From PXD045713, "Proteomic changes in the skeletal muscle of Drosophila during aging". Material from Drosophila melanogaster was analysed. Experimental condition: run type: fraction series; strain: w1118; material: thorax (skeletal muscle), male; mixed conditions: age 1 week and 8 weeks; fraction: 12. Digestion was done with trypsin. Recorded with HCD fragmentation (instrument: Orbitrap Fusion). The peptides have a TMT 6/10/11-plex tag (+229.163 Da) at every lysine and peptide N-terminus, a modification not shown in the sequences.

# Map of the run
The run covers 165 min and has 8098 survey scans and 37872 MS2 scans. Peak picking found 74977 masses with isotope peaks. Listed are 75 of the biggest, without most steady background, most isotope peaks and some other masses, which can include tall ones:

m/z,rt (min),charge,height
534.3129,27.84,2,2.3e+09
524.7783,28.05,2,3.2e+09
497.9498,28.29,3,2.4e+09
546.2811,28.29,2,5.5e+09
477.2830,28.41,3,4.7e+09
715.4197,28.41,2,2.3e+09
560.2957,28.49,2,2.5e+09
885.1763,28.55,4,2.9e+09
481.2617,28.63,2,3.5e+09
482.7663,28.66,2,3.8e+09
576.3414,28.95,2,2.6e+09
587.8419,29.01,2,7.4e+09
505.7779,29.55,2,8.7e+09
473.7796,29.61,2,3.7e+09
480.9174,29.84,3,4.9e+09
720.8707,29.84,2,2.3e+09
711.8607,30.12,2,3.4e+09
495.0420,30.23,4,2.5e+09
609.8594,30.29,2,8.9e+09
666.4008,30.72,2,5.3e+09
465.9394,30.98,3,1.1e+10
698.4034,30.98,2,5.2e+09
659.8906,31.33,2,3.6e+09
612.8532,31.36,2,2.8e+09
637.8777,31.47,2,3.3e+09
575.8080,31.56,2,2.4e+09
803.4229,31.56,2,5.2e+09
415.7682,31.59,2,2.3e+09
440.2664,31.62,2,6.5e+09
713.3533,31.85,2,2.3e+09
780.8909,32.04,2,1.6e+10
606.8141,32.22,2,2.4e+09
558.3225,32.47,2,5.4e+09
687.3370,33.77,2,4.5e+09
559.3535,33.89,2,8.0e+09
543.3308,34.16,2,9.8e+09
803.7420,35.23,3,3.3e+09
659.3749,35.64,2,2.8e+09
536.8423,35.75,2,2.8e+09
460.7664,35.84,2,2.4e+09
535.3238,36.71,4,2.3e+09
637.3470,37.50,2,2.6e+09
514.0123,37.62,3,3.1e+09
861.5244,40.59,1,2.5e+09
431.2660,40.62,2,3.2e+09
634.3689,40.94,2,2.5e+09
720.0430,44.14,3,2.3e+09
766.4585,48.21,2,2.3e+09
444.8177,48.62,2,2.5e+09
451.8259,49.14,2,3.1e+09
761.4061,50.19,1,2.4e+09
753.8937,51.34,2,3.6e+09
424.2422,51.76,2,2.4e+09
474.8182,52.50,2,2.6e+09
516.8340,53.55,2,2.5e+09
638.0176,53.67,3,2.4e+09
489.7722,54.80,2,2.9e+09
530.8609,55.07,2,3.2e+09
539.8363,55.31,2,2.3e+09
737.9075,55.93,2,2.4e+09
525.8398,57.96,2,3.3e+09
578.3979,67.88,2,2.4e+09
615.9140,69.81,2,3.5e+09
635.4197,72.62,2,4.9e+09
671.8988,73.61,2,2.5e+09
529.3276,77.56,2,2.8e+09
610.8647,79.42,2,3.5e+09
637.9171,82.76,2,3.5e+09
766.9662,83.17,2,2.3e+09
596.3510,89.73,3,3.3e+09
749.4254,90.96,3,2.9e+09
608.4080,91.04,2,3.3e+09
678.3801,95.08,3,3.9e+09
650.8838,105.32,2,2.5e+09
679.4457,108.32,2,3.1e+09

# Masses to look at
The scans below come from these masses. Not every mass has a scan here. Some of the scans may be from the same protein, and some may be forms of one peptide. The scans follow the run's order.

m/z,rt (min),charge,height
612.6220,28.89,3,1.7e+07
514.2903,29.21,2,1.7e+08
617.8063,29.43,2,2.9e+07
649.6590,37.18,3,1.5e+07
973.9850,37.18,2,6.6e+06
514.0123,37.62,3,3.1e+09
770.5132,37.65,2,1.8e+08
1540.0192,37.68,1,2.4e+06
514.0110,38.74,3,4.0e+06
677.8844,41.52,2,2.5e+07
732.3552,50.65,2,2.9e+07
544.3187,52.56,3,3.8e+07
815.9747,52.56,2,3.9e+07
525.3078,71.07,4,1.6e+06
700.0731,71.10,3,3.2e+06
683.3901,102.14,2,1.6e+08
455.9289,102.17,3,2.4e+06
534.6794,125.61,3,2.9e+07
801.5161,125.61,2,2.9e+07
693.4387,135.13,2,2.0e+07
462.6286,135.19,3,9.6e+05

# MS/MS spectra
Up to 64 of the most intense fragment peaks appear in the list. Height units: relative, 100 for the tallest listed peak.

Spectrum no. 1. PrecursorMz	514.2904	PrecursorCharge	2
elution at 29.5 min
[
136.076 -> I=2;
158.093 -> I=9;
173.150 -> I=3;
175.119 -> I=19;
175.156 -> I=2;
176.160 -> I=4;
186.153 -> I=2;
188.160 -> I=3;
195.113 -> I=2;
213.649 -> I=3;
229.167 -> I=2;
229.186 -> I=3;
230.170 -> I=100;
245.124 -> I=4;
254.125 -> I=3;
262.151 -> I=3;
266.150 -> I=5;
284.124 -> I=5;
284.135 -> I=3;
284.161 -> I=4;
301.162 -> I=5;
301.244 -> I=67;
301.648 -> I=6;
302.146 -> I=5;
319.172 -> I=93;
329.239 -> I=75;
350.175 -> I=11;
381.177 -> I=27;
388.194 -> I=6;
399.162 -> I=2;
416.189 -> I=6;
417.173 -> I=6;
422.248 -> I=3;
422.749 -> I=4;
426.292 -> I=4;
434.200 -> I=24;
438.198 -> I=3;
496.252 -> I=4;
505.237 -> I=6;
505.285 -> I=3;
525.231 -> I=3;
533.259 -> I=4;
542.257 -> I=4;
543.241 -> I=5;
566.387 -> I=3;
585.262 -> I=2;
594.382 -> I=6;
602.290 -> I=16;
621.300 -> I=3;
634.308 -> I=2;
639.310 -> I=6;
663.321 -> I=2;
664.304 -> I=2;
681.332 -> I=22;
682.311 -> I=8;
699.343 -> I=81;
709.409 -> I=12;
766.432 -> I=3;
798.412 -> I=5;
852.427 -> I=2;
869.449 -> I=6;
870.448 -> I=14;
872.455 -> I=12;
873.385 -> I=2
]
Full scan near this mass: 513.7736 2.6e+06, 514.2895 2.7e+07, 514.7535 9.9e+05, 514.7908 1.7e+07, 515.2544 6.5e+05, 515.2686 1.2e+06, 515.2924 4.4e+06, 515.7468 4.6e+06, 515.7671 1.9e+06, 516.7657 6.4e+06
Leading candidate: VPPADGSR
How sure: confident
Also possible: none found
Ions assigned:
158.093	y1-NH3
175.119	y1
195.113	int(PP)
230.170	tag ion
245.124	y2-NH3
262.151	y2
266.150	int(PPA)
284.124	int(PAD)
301.162	y3-H2O
301.244	a1
301.648	y6++
302.146	y3-NH3
319.172	y3
329.239	b1
350.175	y7++
381.177	int(PPAD)
416.189	y4-H2O
417.173	y4-NH3
426.292	b2
434.200	y4
438.198	int(PPADG)
505.237	y5
505.285	prec-H2O++
525.231	int(PPADGS)
566.387	a4
585.262	y6-NH3
594.382	b4
602.290	y6
681.332	y7-H2O
682.311	y7-NH3
699.343	y7
709.409	b5
766.432	b6

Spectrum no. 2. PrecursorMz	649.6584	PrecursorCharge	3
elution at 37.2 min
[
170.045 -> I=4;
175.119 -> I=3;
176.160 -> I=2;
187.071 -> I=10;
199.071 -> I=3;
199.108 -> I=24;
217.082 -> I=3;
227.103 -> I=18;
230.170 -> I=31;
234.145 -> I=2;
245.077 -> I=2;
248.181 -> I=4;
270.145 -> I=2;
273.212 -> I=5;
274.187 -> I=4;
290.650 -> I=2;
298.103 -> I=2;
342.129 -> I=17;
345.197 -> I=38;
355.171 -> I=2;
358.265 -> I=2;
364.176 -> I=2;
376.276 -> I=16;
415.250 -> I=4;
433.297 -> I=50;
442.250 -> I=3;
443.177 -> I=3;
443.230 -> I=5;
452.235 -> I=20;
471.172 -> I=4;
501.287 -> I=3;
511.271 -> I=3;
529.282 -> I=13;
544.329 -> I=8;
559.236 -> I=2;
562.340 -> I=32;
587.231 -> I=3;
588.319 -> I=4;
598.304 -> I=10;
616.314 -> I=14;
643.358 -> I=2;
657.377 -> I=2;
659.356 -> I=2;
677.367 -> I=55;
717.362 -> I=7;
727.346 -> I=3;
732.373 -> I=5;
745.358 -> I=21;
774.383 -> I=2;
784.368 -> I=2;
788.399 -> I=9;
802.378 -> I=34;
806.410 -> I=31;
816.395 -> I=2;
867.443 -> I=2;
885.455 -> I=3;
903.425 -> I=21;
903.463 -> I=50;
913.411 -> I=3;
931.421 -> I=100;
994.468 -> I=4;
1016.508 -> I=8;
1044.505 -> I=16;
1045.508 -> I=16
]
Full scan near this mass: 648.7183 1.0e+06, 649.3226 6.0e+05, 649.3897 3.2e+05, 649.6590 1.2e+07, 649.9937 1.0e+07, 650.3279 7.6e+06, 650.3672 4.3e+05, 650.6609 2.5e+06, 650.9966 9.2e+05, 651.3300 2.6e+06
Leading candidate: DPSSEGELPEDEGK
How sure: confident
Also possible: none found
Ions assigned:
187.071	int(EG)
199.071	int(SE-H2O)
199.108	int(PE-CO)
217.082	int(SE)
227.103	int(PE)
230.170	tag ion
245.077	int(ED)
342.129	int(PED)
345.197	b1
358.265	y1-H2O
376.276	y1
433.297	y2
442.250	b2
443.230	y6-H2O++
452.235	y6++
471.172	int(PEDE)
501.287	a3
511.271	b3-H2O
529.282	b3
544.329	y3-H2O
562.340	y3
587.231	int(PSSEGE)
588.319	a4
598.304	b4-H2O
616.314	b4
659.356	y4-H2O
677.367	y4
717.362	a5
727.346	b5-H2O
745.358	b5
774.383	a6
784.368	b6-H2O
788.399	y5-H2O
802.378	b6
806.410	y5
885.455	y6-H2O
903.425	a7
903.463	y6
913.411	b7-H2O
931.421	b7
1016.508	a8
1044.505	b8
1045.508	b8 isotope

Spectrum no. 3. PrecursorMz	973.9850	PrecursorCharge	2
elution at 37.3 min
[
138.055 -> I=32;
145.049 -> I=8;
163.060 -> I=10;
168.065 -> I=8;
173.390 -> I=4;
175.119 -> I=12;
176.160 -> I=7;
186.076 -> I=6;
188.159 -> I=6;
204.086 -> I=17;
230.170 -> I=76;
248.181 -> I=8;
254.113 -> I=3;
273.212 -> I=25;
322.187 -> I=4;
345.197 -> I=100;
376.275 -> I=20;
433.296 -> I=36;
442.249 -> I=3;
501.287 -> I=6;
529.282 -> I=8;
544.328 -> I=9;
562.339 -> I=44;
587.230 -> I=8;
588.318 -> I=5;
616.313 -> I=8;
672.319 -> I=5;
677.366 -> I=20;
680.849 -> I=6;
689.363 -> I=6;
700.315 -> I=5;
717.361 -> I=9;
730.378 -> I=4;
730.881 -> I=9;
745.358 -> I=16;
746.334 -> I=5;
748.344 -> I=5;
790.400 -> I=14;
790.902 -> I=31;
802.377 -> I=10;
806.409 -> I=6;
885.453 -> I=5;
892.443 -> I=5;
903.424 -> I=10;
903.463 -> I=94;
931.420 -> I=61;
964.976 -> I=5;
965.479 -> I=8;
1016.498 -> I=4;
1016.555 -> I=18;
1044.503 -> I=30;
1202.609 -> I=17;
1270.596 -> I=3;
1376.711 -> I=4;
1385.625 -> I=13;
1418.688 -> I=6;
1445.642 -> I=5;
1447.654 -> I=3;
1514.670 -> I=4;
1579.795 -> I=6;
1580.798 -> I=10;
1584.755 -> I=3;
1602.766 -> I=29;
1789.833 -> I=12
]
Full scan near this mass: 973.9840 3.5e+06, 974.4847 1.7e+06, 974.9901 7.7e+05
Same neutral mass as scan 2, in a different charge state and at about the same time. The peaks in common include scan 2's b7, b8, y1, y2, y3, y4, y5 and y6.
Leading candidate: DPSSEGELPEDEGK
How sure: confident
Also possible: none found
Ions assigned:
230.170	tag ion
345.197	b1
376.275	y1
433.296	y2
442.249	b2
501.287	a3
529.282	b3
544.328	y3-H2O
562.339	y3
587.230	int(PSSEGE)
588.318	a4
616.313	b4
677.366	y4
717.361	a5
745.358	b5
802.377	b6
806.409	y5
885.453	y6-H2O
903.424	a7
903.463	y6
931.420	b7
964.976	prec-H2O++
965.479	prec-H2O++ isotope
1044.503	b8
1202.609	y9
1270.596	b10
1385.625	b11
1418.688	y11
1514.670	b12
1584.755	y13-H2O
1602.766	y13

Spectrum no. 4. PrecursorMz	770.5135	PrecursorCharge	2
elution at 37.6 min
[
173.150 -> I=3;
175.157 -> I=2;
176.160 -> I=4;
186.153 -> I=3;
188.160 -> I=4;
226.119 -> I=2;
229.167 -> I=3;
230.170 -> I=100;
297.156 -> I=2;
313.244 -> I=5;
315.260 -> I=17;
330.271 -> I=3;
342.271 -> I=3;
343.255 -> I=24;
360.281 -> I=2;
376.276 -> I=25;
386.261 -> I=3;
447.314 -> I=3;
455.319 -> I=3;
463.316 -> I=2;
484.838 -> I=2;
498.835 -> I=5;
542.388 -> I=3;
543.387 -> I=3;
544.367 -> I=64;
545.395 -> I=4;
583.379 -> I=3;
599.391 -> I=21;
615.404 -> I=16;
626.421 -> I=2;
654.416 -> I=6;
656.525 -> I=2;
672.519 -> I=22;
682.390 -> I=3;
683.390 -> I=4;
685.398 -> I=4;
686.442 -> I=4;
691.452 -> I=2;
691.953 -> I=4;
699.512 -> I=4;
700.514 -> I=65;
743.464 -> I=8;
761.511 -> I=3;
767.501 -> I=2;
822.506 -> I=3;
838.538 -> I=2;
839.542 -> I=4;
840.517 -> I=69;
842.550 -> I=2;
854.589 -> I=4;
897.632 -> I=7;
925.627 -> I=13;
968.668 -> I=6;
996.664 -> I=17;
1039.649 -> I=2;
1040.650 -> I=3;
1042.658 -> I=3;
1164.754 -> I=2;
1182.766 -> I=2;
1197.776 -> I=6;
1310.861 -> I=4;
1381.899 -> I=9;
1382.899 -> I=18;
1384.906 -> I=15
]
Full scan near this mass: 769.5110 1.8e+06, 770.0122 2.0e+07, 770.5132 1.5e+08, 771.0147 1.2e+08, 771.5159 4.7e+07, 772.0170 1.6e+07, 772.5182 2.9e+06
Leading candidate: IKPGAAPAK
How sure: confident
Also possible: none found
Ions assigned:
226.119	int(PGA)
230.170	tag ion
297.156	int(PGAA)
315.260	a1
343.255	b1
376.276	y1
447.314	y2
455.319	int(KP)
463.316	b5++
498.835	b6++
544.367	y3
583.379	int(KPGA)
599.391	y8++
615.404	y4
672.519	a2
686.442	y5
700.514	b2
743.464	y6
761.511	prec-H2O++
840.517	y7
854.589	b4
897.632	a5
925.627	b5
968.668	a6
996.664	b6
1164.754	b8
1197.776	y8

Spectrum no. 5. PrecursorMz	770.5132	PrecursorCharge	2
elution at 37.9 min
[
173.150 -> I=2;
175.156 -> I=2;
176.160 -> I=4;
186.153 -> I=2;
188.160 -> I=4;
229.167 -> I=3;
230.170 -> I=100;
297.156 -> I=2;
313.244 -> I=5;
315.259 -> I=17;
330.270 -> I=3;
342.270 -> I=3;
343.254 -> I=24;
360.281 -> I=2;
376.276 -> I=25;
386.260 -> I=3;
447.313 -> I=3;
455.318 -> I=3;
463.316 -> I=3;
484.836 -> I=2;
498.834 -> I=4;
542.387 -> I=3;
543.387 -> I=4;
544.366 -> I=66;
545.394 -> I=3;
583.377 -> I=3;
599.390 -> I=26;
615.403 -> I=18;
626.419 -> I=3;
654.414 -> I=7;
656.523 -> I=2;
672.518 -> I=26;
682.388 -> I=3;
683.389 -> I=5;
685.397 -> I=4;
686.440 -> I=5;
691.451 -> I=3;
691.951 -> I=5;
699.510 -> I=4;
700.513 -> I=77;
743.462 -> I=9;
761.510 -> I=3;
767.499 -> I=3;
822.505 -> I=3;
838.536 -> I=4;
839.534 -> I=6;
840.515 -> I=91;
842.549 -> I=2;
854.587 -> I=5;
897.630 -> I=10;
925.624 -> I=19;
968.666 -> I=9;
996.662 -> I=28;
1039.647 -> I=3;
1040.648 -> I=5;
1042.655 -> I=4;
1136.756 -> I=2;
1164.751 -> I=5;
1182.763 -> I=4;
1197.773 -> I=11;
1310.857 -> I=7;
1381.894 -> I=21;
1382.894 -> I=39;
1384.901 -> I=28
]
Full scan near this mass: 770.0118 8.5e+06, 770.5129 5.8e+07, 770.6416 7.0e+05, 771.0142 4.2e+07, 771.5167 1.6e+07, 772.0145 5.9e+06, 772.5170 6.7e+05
Same precursor as scan 4 and at about the same time. Shared peaks include that scan's y2, y3, y4, y5, y6, y7, y8 and y8++.
Leading candidate: IKPGAAPAK
How sure: confident
Also possible: none found
Ions assigned:
230.170	tag ion
297.156	int(PGAA)
315.259	a1
343.254	b1
376.276	y1
447.313	y2
455.318	int(KP)
463.316	b5++
498.834	b6++
544.366	y3
583.377	int(KPGA)
599.390	y8++
615.403	y4
672.518	a2
686.440	y5
700.513	b2
743.462	y6
761.510	prec-H2O++
840.515	y7
854.587	b4
897.630	a5
925.624	b5
968.666	a6
996.662	b6
1136.756	a8
1164.751	b8
1197.773	y8

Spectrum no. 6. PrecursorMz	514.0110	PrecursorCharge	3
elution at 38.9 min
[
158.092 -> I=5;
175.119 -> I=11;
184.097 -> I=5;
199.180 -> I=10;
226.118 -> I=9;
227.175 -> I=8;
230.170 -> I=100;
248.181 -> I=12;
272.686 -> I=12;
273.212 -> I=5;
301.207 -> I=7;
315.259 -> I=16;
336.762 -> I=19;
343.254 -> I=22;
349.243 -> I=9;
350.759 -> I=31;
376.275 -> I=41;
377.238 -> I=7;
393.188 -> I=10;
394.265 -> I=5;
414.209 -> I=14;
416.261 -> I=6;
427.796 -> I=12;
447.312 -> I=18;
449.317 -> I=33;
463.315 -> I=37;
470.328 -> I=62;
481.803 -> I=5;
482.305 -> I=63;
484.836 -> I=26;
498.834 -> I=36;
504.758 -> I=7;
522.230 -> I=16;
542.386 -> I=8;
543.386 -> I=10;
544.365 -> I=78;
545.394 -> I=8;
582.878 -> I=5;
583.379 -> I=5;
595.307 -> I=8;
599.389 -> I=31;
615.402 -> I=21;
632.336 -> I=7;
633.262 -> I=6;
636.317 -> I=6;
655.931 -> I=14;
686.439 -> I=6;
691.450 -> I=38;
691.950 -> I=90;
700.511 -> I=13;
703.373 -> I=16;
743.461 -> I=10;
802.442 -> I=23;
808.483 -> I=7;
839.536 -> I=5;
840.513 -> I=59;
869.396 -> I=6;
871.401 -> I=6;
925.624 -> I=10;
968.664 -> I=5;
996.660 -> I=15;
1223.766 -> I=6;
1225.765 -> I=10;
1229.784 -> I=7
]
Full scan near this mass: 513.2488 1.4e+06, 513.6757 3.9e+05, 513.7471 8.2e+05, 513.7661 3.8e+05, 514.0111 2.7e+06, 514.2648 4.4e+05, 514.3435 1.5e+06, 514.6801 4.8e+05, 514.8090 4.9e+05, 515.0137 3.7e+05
The same neutral mass as scan 5, in a different charge state. Recurring here: that scan's y1, y2, y3, y4, y5, y6, y7 and y8++.
Leading candidate: IKPGAAPAK
How sure: confident
Also possible: none found
Ions assigned:
226.118	int(PGA)
230.170	tag ion
272.686	y3++
315.259	a1
343.254	b1
350.759	b2++
376.275	y1
427.796	b4++
447.312	y2
463.315	b5++
498.834	b6++
544.365	y3
582.878	b8++
583.379	int(KPGA)
599.389	y8++
615.402	y4
686.439	y5
700.511	b2
743.461	y6
840.513	y7
925.624	b5
968.664	a6
996.660	b6

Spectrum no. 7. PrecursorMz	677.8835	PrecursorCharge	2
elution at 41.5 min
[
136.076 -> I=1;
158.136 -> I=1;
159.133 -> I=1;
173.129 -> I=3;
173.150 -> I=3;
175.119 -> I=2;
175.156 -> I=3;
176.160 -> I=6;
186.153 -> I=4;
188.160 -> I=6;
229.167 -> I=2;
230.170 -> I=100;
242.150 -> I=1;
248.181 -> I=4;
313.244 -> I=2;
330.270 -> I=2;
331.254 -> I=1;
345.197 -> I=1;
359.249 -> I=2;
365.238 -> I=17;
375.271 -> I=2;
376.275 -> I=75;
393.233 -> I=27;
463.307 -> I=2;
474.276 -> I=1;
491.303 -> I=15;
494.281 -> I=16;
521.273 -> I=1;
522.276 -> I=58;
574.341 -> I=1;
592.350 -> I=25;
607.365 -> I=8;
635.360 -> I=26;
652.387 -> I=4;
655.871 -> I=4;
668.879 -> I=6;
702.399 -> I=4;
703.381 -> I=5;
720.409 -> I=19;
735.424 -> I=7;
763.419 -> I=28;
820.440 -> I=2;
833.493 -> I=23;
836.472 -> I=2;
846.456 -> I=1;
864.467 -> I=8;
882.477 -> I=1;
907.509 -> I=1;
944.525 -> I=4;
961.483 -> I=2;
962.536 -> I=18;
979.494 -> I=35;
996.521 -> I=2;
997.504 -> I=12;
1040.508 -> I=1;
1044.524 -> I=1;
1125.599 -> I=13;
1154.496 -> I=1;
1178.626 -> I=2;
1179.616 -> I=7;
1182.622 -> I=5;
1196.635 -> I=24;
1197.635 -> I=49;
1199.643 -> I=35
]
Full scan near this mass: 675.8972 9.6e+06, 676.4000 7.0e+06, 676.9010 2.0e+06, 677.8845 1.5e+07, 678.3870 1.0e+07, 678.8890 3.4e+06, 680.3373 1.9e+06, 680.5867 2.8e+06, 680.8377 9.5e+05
Leading candidate: YELQTDK
How sure: confident
Also possible: none found
Ions assigned:
136.076	Imm-Y
230.170	tag ion
242.150	int(LQ)
359.249	y1-NH3
365.238	a1
376.275	y1
393.233	b1
474.276	y2-NH3
491.303	y2
494.281	a2
522.276	b2
574.341	y3-H2O
592.350	y3
607.365	a3
635.360	b3
668.879	prec-H2O++
702.399	y4-H2O
703.381	y4-NH3
720.409	y4
735.424	a4
763.419	b4
833.493	y5
836.472	a5
846.456	b5-H2O
864.467	b5
944.525	y6-H2O
961.483	b6-H2O
962.536	y6
979.494	b6

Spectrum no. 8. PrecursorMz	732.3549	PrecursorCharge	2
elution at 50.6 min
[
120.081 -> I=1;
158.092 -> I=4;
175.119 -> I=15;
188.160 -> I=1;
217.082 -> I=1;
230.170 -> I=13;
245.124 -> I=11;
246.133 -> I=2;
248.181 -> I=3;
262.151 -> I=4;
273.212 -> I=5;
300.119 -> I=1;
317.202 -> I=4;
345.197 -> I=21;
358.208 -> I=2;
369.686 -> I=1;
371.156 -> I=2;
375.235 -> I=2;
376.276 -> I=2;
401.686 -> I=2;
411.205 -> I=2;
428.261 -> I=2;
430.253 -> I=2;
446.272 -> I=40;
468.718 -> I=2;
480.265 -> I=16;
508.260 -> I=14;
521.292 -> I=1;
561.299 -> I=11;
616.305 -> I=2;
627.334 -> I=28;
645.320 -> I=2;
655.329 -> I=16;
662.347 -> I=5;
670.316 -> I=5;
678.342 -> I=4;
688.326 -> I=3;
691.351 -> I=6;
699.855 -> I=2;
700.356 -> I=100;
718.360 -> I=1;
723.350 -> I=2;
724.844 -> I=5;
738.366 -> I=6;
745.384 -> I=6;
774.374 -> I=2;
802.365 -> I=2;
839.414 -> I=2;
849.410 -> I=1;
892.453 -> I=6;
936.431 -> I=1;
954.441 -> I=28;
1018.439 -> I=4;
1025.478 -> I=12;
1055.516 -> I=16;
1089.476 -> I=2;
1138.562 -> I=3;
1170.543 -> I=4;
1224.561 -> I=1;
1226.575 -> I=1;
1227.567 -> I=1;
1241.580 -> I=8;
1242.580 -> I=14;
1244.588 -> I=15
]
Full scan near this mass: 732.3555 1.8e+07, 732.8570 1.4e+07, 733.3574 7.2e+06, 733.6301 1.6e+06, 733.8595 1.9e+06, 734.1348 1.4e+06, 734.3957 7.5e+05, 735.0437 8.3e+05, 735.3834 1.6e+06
Leading candidate: DYFM[+15.9949]TDAISR
How sure: confident
Also possible: none found
Ions assigned:
120.081	Imm-F
158.092	y1-NH3
175.119	y1
217.082	int(TD)
230.170	tag ion
245.124	y2-NH3
262.151	y2
317.202	a1
345.197	b1
358.208	y3-NH3
375.235	y3
428.261	y4-H2O
446.272	y4
480.265	a2
508.260	b2
561.299	y5
627.334	a3
645.320	y6-NH3
655.329	b3
662.347	y6
700.356	prec-CH4SO++
723.350	prec-H2O++
738.366	b4-CH4SO
745.384	y7-CH4SO
774.374	a4
802.365	b4
839.414	b5-CH4SO
892.453	y8-CH4SO
954.441	b6-CH4SO
1018.439	b6
1025.478	b7-CH4SO
1055.516	y9-CH4SO
1089.476	b7
1138.562	b8-CH4SO

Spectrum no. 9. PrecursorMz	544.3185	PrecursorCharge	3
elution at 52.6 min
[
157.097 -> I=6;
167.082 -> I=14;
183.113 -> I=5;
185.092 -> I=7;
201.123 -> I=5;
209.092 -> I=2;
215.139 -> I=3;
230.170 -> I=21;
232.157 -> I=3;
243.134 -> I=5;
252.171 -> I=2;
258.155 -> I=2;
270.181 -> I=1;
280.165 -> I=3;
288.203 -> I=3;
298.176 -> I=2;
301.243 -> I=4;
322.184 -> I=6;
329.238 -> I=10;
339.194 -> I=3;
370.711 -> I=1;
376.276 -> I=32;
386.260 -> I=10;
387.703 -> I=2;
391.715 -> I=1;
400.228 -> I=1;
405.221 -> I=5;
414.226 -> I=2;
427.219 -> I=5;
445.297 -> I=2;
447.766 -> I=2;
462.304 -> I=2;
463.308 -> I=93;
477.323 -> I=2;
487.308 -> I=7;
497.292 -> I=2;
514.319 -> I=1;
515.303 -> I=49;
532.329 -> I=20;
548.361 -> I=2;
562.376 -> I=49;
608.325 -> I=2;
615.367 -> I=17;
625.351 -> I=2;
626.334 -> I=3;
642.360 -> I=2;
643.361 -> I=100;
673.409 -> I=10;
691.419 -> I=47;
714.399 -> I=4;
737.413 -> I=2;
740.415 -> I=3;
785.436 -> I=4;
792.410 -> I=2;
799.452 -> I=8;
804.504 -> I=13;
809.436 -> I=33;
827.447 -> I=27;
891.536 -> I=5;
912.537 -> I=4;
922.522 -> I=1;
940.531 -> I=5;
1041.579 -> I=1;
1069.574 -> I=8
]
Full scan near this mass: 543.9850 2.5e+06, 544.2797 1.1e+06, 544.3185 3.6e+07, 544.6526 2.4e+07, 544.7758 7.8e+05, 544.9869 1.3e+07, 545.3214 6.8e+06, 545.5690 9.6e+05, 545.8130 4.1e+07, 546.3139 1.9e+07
Leading candidate: VGEQPSIEVSK
How sure: confident
Also possible: none found
Ions assigned:
157.097	int(PS-CO)
167.082	int(PS-H2O)
183.113	int(SI-H2O)
185.092	int(PS)
201.123	int(SI)
215.139	int(IE-CO)
230.170	tag ion
232.157	y2++
243.134	int(IE)
280.165	int(PSI-H2O)
298.176	int(PSI)
301.243	a1
329.238	b1
376.276	y1
386.260	b2
427.219	int(PSIE)
445.297	y2-H2O
463.308	y2
487.308	a3
497.292	b3-H2O
515.303	b3
562.376	y3
615.367	a4
625.351	b4-H2O
626.334	b4-NH3
643.361	b4
673.409	y4-H2O
691.419	y4
740.415	b5
799.452	a6
804.504	y5
809.436	b6-H2O
827.447	b6
891.536	y6
912.537	a7
922.522	b7-H2O
940.531	b7
1041.579	a8
1069.574	b8

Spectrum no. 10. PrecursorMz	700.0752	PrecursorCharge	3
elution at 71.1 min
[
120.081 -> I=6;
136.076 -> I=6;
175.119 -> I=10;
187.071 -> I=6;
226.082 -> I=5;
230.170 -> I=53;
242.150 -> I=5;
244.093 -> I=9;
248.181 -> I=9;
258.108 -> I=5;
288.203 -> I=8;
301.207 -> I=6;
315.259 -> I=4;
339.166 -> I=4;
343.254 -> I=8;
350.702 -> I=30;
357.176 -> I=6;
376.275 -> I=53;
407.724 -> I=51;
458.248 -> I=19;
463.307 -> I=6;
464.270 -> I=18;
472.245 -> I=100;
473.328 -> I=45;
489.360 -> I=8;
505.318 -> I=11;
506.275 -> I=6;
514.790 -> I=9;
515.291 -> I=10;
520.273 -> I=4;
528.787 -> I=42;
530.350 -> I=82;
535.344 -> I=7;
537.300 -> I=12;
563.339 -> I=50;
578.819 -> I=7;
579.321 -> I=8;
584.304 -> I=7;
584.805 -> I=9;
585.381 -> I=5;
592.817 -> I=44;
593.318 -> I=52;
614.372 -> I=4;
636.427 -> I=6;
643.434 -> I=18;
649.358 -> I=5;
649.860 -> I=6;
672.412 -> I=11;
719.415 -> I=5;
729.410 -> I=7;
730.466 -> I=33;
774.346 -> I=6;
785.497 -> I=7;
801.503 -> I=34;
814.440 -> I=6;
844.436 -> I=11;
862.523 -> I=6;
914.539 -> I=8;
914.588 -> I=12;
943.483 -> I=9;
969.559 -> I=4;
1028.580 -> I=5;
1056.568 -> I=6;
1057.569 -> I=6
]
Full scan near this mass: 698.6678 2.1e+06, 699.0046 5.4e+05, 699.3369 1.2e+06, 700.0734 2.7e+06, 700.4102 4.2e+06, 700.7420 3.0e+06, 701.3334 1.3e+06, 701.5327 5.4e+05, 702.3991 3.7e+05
Leading candidate: AYVHNELQIASIGPK
How sure: confident
Also possible: none found
Ions assigned:
136.076	Imm-Y
226.082	int(NE-H2O)
230.170	tag ion
242.150	int(LQ)
244.093	int(NE)
301.207	b1
339.166	int(NEL-H2O)
350.702	b4++
357.176	int(NEL)
376.275	y1
407.724	b5++
464.270	b2
472.245	b6++
473.328	y2
520.273	b7-NH3++
528.787	b7++
530.350	y3
535.344	a3
563.339	b3
584.304	b8-NH3++
584.805	b8-NH3++ isotope
592.817	b8++
593.318	b8++ isotope
643.434	y4
649.358	b9++
649.860	b9++ isotope
730.466	y5
801.503	y6
814.440	b5
914.588	y7
943.483	b6
1056.568	b7
1057.569	b7 isotope

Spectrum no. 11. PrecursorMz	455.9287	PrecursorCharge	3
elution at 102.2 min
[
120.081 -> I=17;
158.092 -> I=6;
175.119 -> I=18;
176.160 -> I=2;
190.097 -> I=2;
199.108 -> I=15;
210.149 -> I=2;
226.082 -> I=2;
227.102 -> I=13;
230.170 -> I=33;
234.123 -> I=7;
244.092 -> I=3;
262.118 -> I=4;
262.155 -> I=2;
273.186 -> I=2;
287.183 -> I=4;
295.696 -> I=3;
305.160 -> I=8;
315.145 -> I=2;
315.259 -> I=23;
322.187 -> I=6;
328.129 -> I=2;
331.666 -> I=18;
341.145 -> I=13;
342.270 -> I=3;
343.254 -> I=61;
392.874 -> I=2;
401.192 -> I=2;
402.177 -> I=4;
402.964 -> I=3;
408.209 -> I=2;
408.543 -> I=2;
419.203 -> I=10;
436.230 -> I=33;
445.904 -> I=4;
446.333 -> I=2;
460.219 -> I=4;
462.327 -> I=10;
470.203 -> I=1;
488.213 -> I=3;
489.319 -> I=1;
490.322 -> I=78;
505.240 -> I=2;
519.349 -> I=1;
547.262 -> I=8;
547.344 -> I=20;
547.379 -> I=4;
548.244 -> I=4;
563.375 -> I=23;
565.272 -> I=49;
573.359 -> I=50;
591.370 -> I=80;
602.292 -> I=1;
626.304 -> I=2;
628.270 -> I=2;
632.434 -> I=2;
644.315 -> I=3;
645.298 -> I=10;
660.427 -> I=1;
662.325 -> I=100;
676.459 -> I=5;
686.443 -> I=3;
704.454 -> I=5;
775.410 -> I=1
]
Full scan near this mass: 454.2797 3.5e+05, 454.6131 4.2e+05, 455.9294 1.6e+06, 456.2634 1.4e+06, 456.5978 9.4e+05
Leading candidate: IFTLPENFR
How sure: confident
Also possible: none found
Ions assigned:
120.081	Imm-F
158.092	y1-NH3
175.119	y1
199.108	int(PE-CO)
226.082	int(EN-H2O)
227.102	int(PE)
230.170	tag ion
234.123	int(NF-CO)
244.092	int(EN)
262.118	int(NF)
305.160	y2-NH3
315.259	a1
322.187	y2
331.666	y5++
341.145	int(PEN)
343.254	b1
419.203	y3-NH3
436.230	y3
462.327	a2
488.213	int(PENF)
490.322	b2
547.262	y4-H2O
548.244	y4-NH3
563.375	a3
565.272	y4
573.359	b3-H2O
591.370	b3
644.315	y5-H2O
645.298	y5-NH3
662.325	y5
676.459	a4
686.443	b4-H2O
704.454	b4
775.410	y6

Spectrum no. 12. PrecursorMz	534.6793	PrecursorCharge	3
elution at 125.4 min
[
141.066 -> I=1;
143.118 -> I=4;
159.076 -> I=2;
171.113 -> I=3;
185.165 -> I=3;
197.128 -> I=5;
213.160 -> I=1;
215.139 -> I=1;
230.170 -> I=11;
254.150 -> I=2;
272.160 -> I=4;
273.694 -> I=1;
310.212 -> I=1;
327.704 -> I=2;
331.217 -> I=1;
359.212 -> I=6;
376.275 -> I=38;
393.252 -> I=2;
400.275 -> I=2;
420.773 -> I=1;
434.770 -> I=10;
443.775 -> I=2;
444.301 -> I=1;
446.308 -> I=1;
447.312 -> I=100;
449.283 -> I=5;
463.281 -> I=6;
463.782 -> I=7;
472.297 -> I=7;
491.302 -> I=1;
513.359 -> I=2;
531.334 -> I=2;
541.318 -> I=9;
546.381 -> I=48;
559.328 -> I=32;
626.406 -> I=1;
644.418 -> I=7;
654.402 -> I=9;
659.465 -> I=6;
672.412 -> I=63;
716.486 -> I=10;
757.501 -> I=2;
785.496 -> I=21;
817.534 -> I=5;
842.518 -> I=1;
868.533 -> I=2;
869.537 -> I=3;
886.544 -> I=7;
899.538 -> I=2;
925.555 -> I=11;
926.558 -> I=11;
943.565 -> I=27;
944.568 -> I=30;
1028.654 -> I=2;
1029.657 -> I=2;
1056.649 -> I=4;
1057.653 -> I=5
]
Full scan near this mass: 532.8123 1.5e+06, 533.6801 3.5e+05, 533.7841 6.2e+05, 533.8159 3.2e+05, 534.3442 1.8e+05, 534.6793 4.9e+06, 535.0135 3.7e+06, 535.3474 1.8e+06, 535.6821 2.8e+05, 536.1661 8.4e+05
Leading candidate: ELSLLTGLVAK
How sure: confident
Also possible: none found
Ions assigned:
141.066	int(TG-H2O)
143.118	int(GL-CO)
159.076	int(TG)
171.113	int(GL)
185.165	int(LV-CO)
197.128	int(LT-H2O)
213.160	int(LV)
215.139	int(LT)
230.170	tag ion
254.150	int(LTG-H2O)
272.160	int(LTG)
273.694	y3++
331.217	a1
359.212	b1
376.275	y1
444.301	a2
447.312	y2
472.297	b2
531.334	a3
541.318	b3-H2O
546.381	y3
559.328	b3
644.418	a4
654.402	b4-H2O
659.465	y4
672.412	b4
716.486	y5
757.501	a5
785.496	b5
817.534	y6
868.533	b6-H2O
886.544	b6
925.555	b7-H2O
926.558	b7-H2O isotope
943.565	b7
944.568	b7 isotope
1028.654	a8
1056.649	b8

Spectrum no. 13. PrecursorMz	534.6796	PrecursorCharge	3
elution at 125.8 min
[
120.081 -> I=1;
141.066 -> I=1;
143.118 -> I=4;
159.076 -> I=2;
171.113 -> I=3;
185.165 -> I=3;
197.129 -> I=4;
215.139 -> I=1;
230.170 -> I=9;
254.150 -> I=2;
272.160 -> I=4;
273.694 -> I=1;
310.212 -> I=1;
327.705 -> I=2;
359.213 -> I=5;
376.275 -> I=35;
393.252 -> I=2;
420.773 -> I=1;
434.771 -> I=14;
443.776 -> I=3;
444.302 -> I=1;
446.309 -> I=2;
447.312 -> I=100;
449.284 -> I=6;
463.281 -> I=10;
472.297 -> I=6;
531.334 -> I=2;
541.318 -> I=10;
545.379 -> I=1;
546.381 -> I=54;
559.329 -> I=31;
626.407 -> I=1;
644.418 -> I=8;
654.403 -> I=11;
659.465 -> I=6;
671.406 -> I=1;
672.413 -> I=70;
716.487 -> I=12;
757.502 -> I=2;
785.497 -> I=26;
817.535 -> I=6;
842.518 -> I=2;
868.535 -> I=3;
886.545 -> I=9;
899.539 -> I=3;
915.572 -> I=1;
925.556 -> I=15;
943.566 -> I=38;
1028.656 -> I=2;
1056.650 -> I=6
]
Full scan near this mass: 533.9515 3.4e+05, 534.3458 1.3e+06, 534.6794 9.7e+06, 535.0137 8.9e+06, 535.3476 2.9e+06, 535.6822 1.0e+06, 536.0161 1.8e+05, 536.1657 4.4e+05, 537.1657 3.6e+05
The same precursor as scan 12 and at about the same time. Recurring here: that scan's b8, y1, y2, y3, y3++, y4, y5 and y6.
Leading candidate: ELSLLTGLVAK
How sure: confident
Also possible: none found
Ions assigned:
141.066	int(TG-H2O)
143.118	int(GL-CO)
159.076	int(TG)
171.113	int(GL)
197.129	int(LT-H2O)
215.139	int(LT)
230.170	tag ion
254.150	int(LTG-H2O)
272.160	int(LTG)
273.694	y3++
359.213	b1
376.275	y1
444.302	a2
447.312	y2
472.297	b2
531.334	a3
541.318	b3-H2O
546.381	y3
559.329	b3
644.418	a4
654.403	b4-H2O
659.465	y4
672.413	b4
716.487	y5
757.502	a5
785.497	b5
817.535	y6
868.535	b6-H2O
886.545	b6
915.572	a7
925.556	b7-H2O
943.566	b7
1028.656	a8
1056.650	b8

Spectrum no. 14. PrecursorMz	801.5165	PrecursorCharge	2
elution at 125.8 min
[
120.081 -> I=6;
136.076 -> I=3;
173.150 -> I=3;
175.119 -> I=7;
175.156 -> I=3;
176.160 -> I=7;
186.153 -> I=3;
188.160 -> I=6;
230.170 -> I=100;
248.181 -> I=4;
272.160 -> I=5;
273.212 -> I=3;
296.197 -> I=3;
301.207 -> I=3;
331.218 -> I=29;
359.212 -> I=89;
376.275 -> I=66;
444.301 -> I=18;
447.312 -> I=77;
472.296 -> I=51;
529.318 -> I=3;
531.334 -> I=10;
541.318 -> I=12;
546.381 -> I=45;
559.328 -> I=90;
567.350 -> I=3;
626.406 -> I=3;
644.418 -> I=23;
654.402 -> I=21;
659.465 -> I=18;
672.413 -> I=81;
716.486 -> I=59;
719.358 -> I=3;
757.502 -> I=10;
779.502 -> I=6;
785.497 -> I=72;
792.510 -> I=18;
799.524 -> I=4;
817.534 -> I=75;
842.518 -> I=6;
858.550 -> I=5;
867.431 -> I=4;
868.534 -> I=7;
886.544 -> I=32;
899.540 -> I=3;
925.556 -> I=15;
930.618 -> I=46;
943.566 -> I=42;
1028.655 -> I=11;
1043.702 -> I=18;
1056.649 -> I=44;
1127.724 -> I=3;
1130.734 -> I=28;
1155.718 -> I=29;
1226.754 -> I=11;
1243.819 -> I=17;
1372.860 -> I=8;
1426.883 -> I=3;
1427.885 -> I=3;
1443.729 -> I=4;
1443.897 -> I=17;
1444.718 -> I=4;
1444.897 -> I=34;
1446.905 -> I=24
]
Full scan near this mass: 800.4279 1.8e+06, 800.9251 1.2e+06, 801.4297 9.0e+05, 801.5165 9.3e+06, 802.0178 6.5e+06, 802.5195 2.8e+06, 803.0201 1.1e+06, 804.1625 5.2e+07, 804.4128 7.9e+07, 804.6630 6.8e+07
Same neutral mass as scan 13, at another charge and at about the same time. The peaks in common include that scan's b7, b8, y1, y2, y3, y4, y5 and y6.
Leading candidate: ELSLLTGLVAK
How sure: confident
Also possible: none found
Ions assigned:
230.170	tag ion
272.160	int(LTG)
331.218	a1
359.212	b1
376.275	y1
444.301	a2
447.312	y2
472.296	b2
531.334	a3
541.318	b3-H2O
546.381	y3
559.328	b3
644.418	a4
654.402	b4-H2O
659.465	y4
672.413	b4
716.486	y5
757.502	a5
785.497	b5
792.510	prec-H2O++
799.524	y6-H2O
817.534	y6
858.550	a6
868.534	b6-H2O
886.544	b6
925.556	b7-H2O
930.618	y7
943.566	b7
1028.655	a8
1043.702	y8
1056.649	b8
1127.724	a9
1130.734	y9
1155.718	b9
1226.754	b10
1243.819	y10

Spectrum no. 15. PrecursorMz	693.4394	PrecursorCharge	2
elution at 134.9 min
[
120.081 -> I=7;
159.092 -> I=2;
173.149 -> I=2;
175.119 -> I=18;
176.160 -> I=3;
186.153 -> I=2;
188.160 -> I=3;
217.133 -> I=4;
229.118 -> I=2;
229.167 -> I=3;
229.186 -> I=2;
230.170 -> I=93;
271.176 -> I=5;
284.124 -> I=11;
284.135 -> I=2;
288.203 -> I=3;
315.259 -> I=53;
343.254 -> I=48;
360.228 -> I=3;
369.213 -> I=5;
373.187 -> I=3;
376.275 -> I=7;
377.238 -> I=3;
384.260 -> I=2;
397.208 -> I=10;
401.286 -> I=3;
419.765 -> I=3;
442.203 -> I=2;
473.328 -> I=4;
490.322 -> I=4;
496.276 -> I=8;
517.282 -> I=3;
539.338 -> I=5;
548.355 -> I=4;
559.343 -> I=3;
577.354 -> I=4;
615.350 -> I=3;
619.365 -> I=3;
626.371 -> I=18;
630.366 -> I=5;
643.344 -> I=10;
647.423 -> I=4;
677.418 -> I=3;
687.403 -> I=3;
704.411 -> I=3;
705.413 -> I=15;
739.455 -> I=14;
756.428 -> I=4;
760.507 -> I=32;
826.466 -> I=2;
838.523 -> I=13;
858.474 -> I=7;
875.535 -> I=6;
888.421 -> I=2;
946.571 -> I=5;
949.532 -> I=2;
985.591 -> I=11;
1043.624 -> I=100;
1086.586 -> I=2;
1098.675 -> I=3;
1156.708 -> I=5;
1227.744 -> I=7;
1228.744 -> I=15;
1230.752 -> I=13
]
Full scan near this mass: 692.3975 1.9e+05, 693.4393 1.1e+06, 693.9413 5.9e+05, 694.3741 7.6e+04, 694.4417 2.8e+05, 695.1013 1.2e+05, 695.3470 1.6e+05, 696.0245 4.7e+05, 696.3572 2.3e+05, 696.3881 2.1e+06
Leading candidate: IPADIVFIIR
How sure: confident
Also possible: none found
Ions assigned:
120.081	Imm-F
175.119	y1
229.118	int(DI)
230.170	tag ion
271.176	y2-NH3
284.124	int(PAD)
288.203	y2
315.259	a1
343.254	b1
360.228	int(IVF)
384.260	y3-NH3
397.208	int(PADI)
401.286	y3
496.276	int(PADIV)
548.355	y4
626.371	b4
643.344	int(PADIVF)
647.423	y5
739.455	b5
760.507	y6
838.523	b6
875.535	y7
946.571	y8
985.591	b7
1043.624	y9
1098.675	b8

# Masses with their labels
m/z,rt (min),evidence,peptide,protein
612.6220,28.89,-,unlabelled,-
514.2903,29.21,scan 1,VPPADGSR,Dlst
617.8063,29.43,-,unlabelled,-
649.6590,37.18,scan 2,DPSSEGELPEDEGK,Sugar phosphate phosphatase (Q9W298)
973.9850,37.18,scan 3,DPSSEGELPEDEGK,Sugar phosphate phosphatase (Q9W298)
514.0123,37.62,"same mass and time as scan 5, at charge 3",IKPGAAPAK,Dlst
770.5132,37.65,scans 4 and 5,IKPGAAPAK,Dlst
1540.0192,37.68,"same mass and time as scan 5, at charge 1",IKPGAAPAK,Dlst
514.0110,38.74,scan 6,IKPGAAPAK,Dlst
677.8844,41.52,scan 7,YELQTDK,Sugar phosphate phosphatase (Q9W298)
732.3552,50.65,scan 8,DYFM[+15.9949]TDAISR,ND-75
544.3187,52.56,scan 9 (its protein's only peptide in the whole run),VGEQPSIEVSK,krz (rests on one peptide)
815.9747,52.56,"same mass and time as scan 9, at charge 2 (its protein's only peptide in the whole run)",VGEQPSIEVSK,krz (rests on one peptide)
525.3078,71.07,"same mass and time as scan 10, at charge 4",AYVHNELQIASIGPK,ND-75
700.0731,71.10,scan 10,AYVHNELQIASIGPK,ND-75
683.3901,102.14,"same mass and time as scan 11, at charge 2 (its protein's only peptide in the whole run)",IFTLPENFR,"Persulfide dioxygenase ETHE1, mitochondrial (Q86PD3) (rests on one peptide)"
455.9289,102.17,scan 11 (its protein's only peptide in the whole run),IFTLPENFR,"Persulfide dioxygenase ETHE1, mitochondrial (Q86PD3) (rests on one peptide)"
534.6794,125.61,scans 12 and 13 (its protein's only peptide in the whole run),ELSLLTGLVAK,Snx1 (rests on one peptide)
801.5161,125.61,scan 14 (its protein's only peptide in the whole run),ELSLLTGLVAK,Snx1 (rests on one peptide)
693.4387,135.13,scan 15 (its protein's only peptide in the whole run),IPADIVFIIR,FI02090p (Q9VPY9) (rests on one peptide)
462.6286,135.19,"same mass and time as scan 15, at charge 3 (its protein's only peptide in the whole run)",IPADIVFIIR,FI02090p (Q9VPY9) (rests on one peptide)

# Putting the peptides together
- Scans 1, 4, 5 and 6: 2 peptides of Dihydrolipoyllysine-residue succinyltransferase component of 2-oxoglutarate dehydrogenase complex, mitochondrial (Dlst, Q9VGQ1). These scans cover residues 149-157 and 224-231 of its 468 residues.
- Scans 2, 3 and 7: 2 peptides of Sugar phosphate phosphatase (Dmel\CG2921, Q9W298). These scans cover residues 7-20 and 117-123 of its 478 residues.
- Scans 8 and 10: 2 peptides of NADH-ubiquinone oxidoreductase 75 kDa subunit, mitochondrial (ND-75, Q94511). These scans cover residues 432-446 and 695-704 of its 731 residues.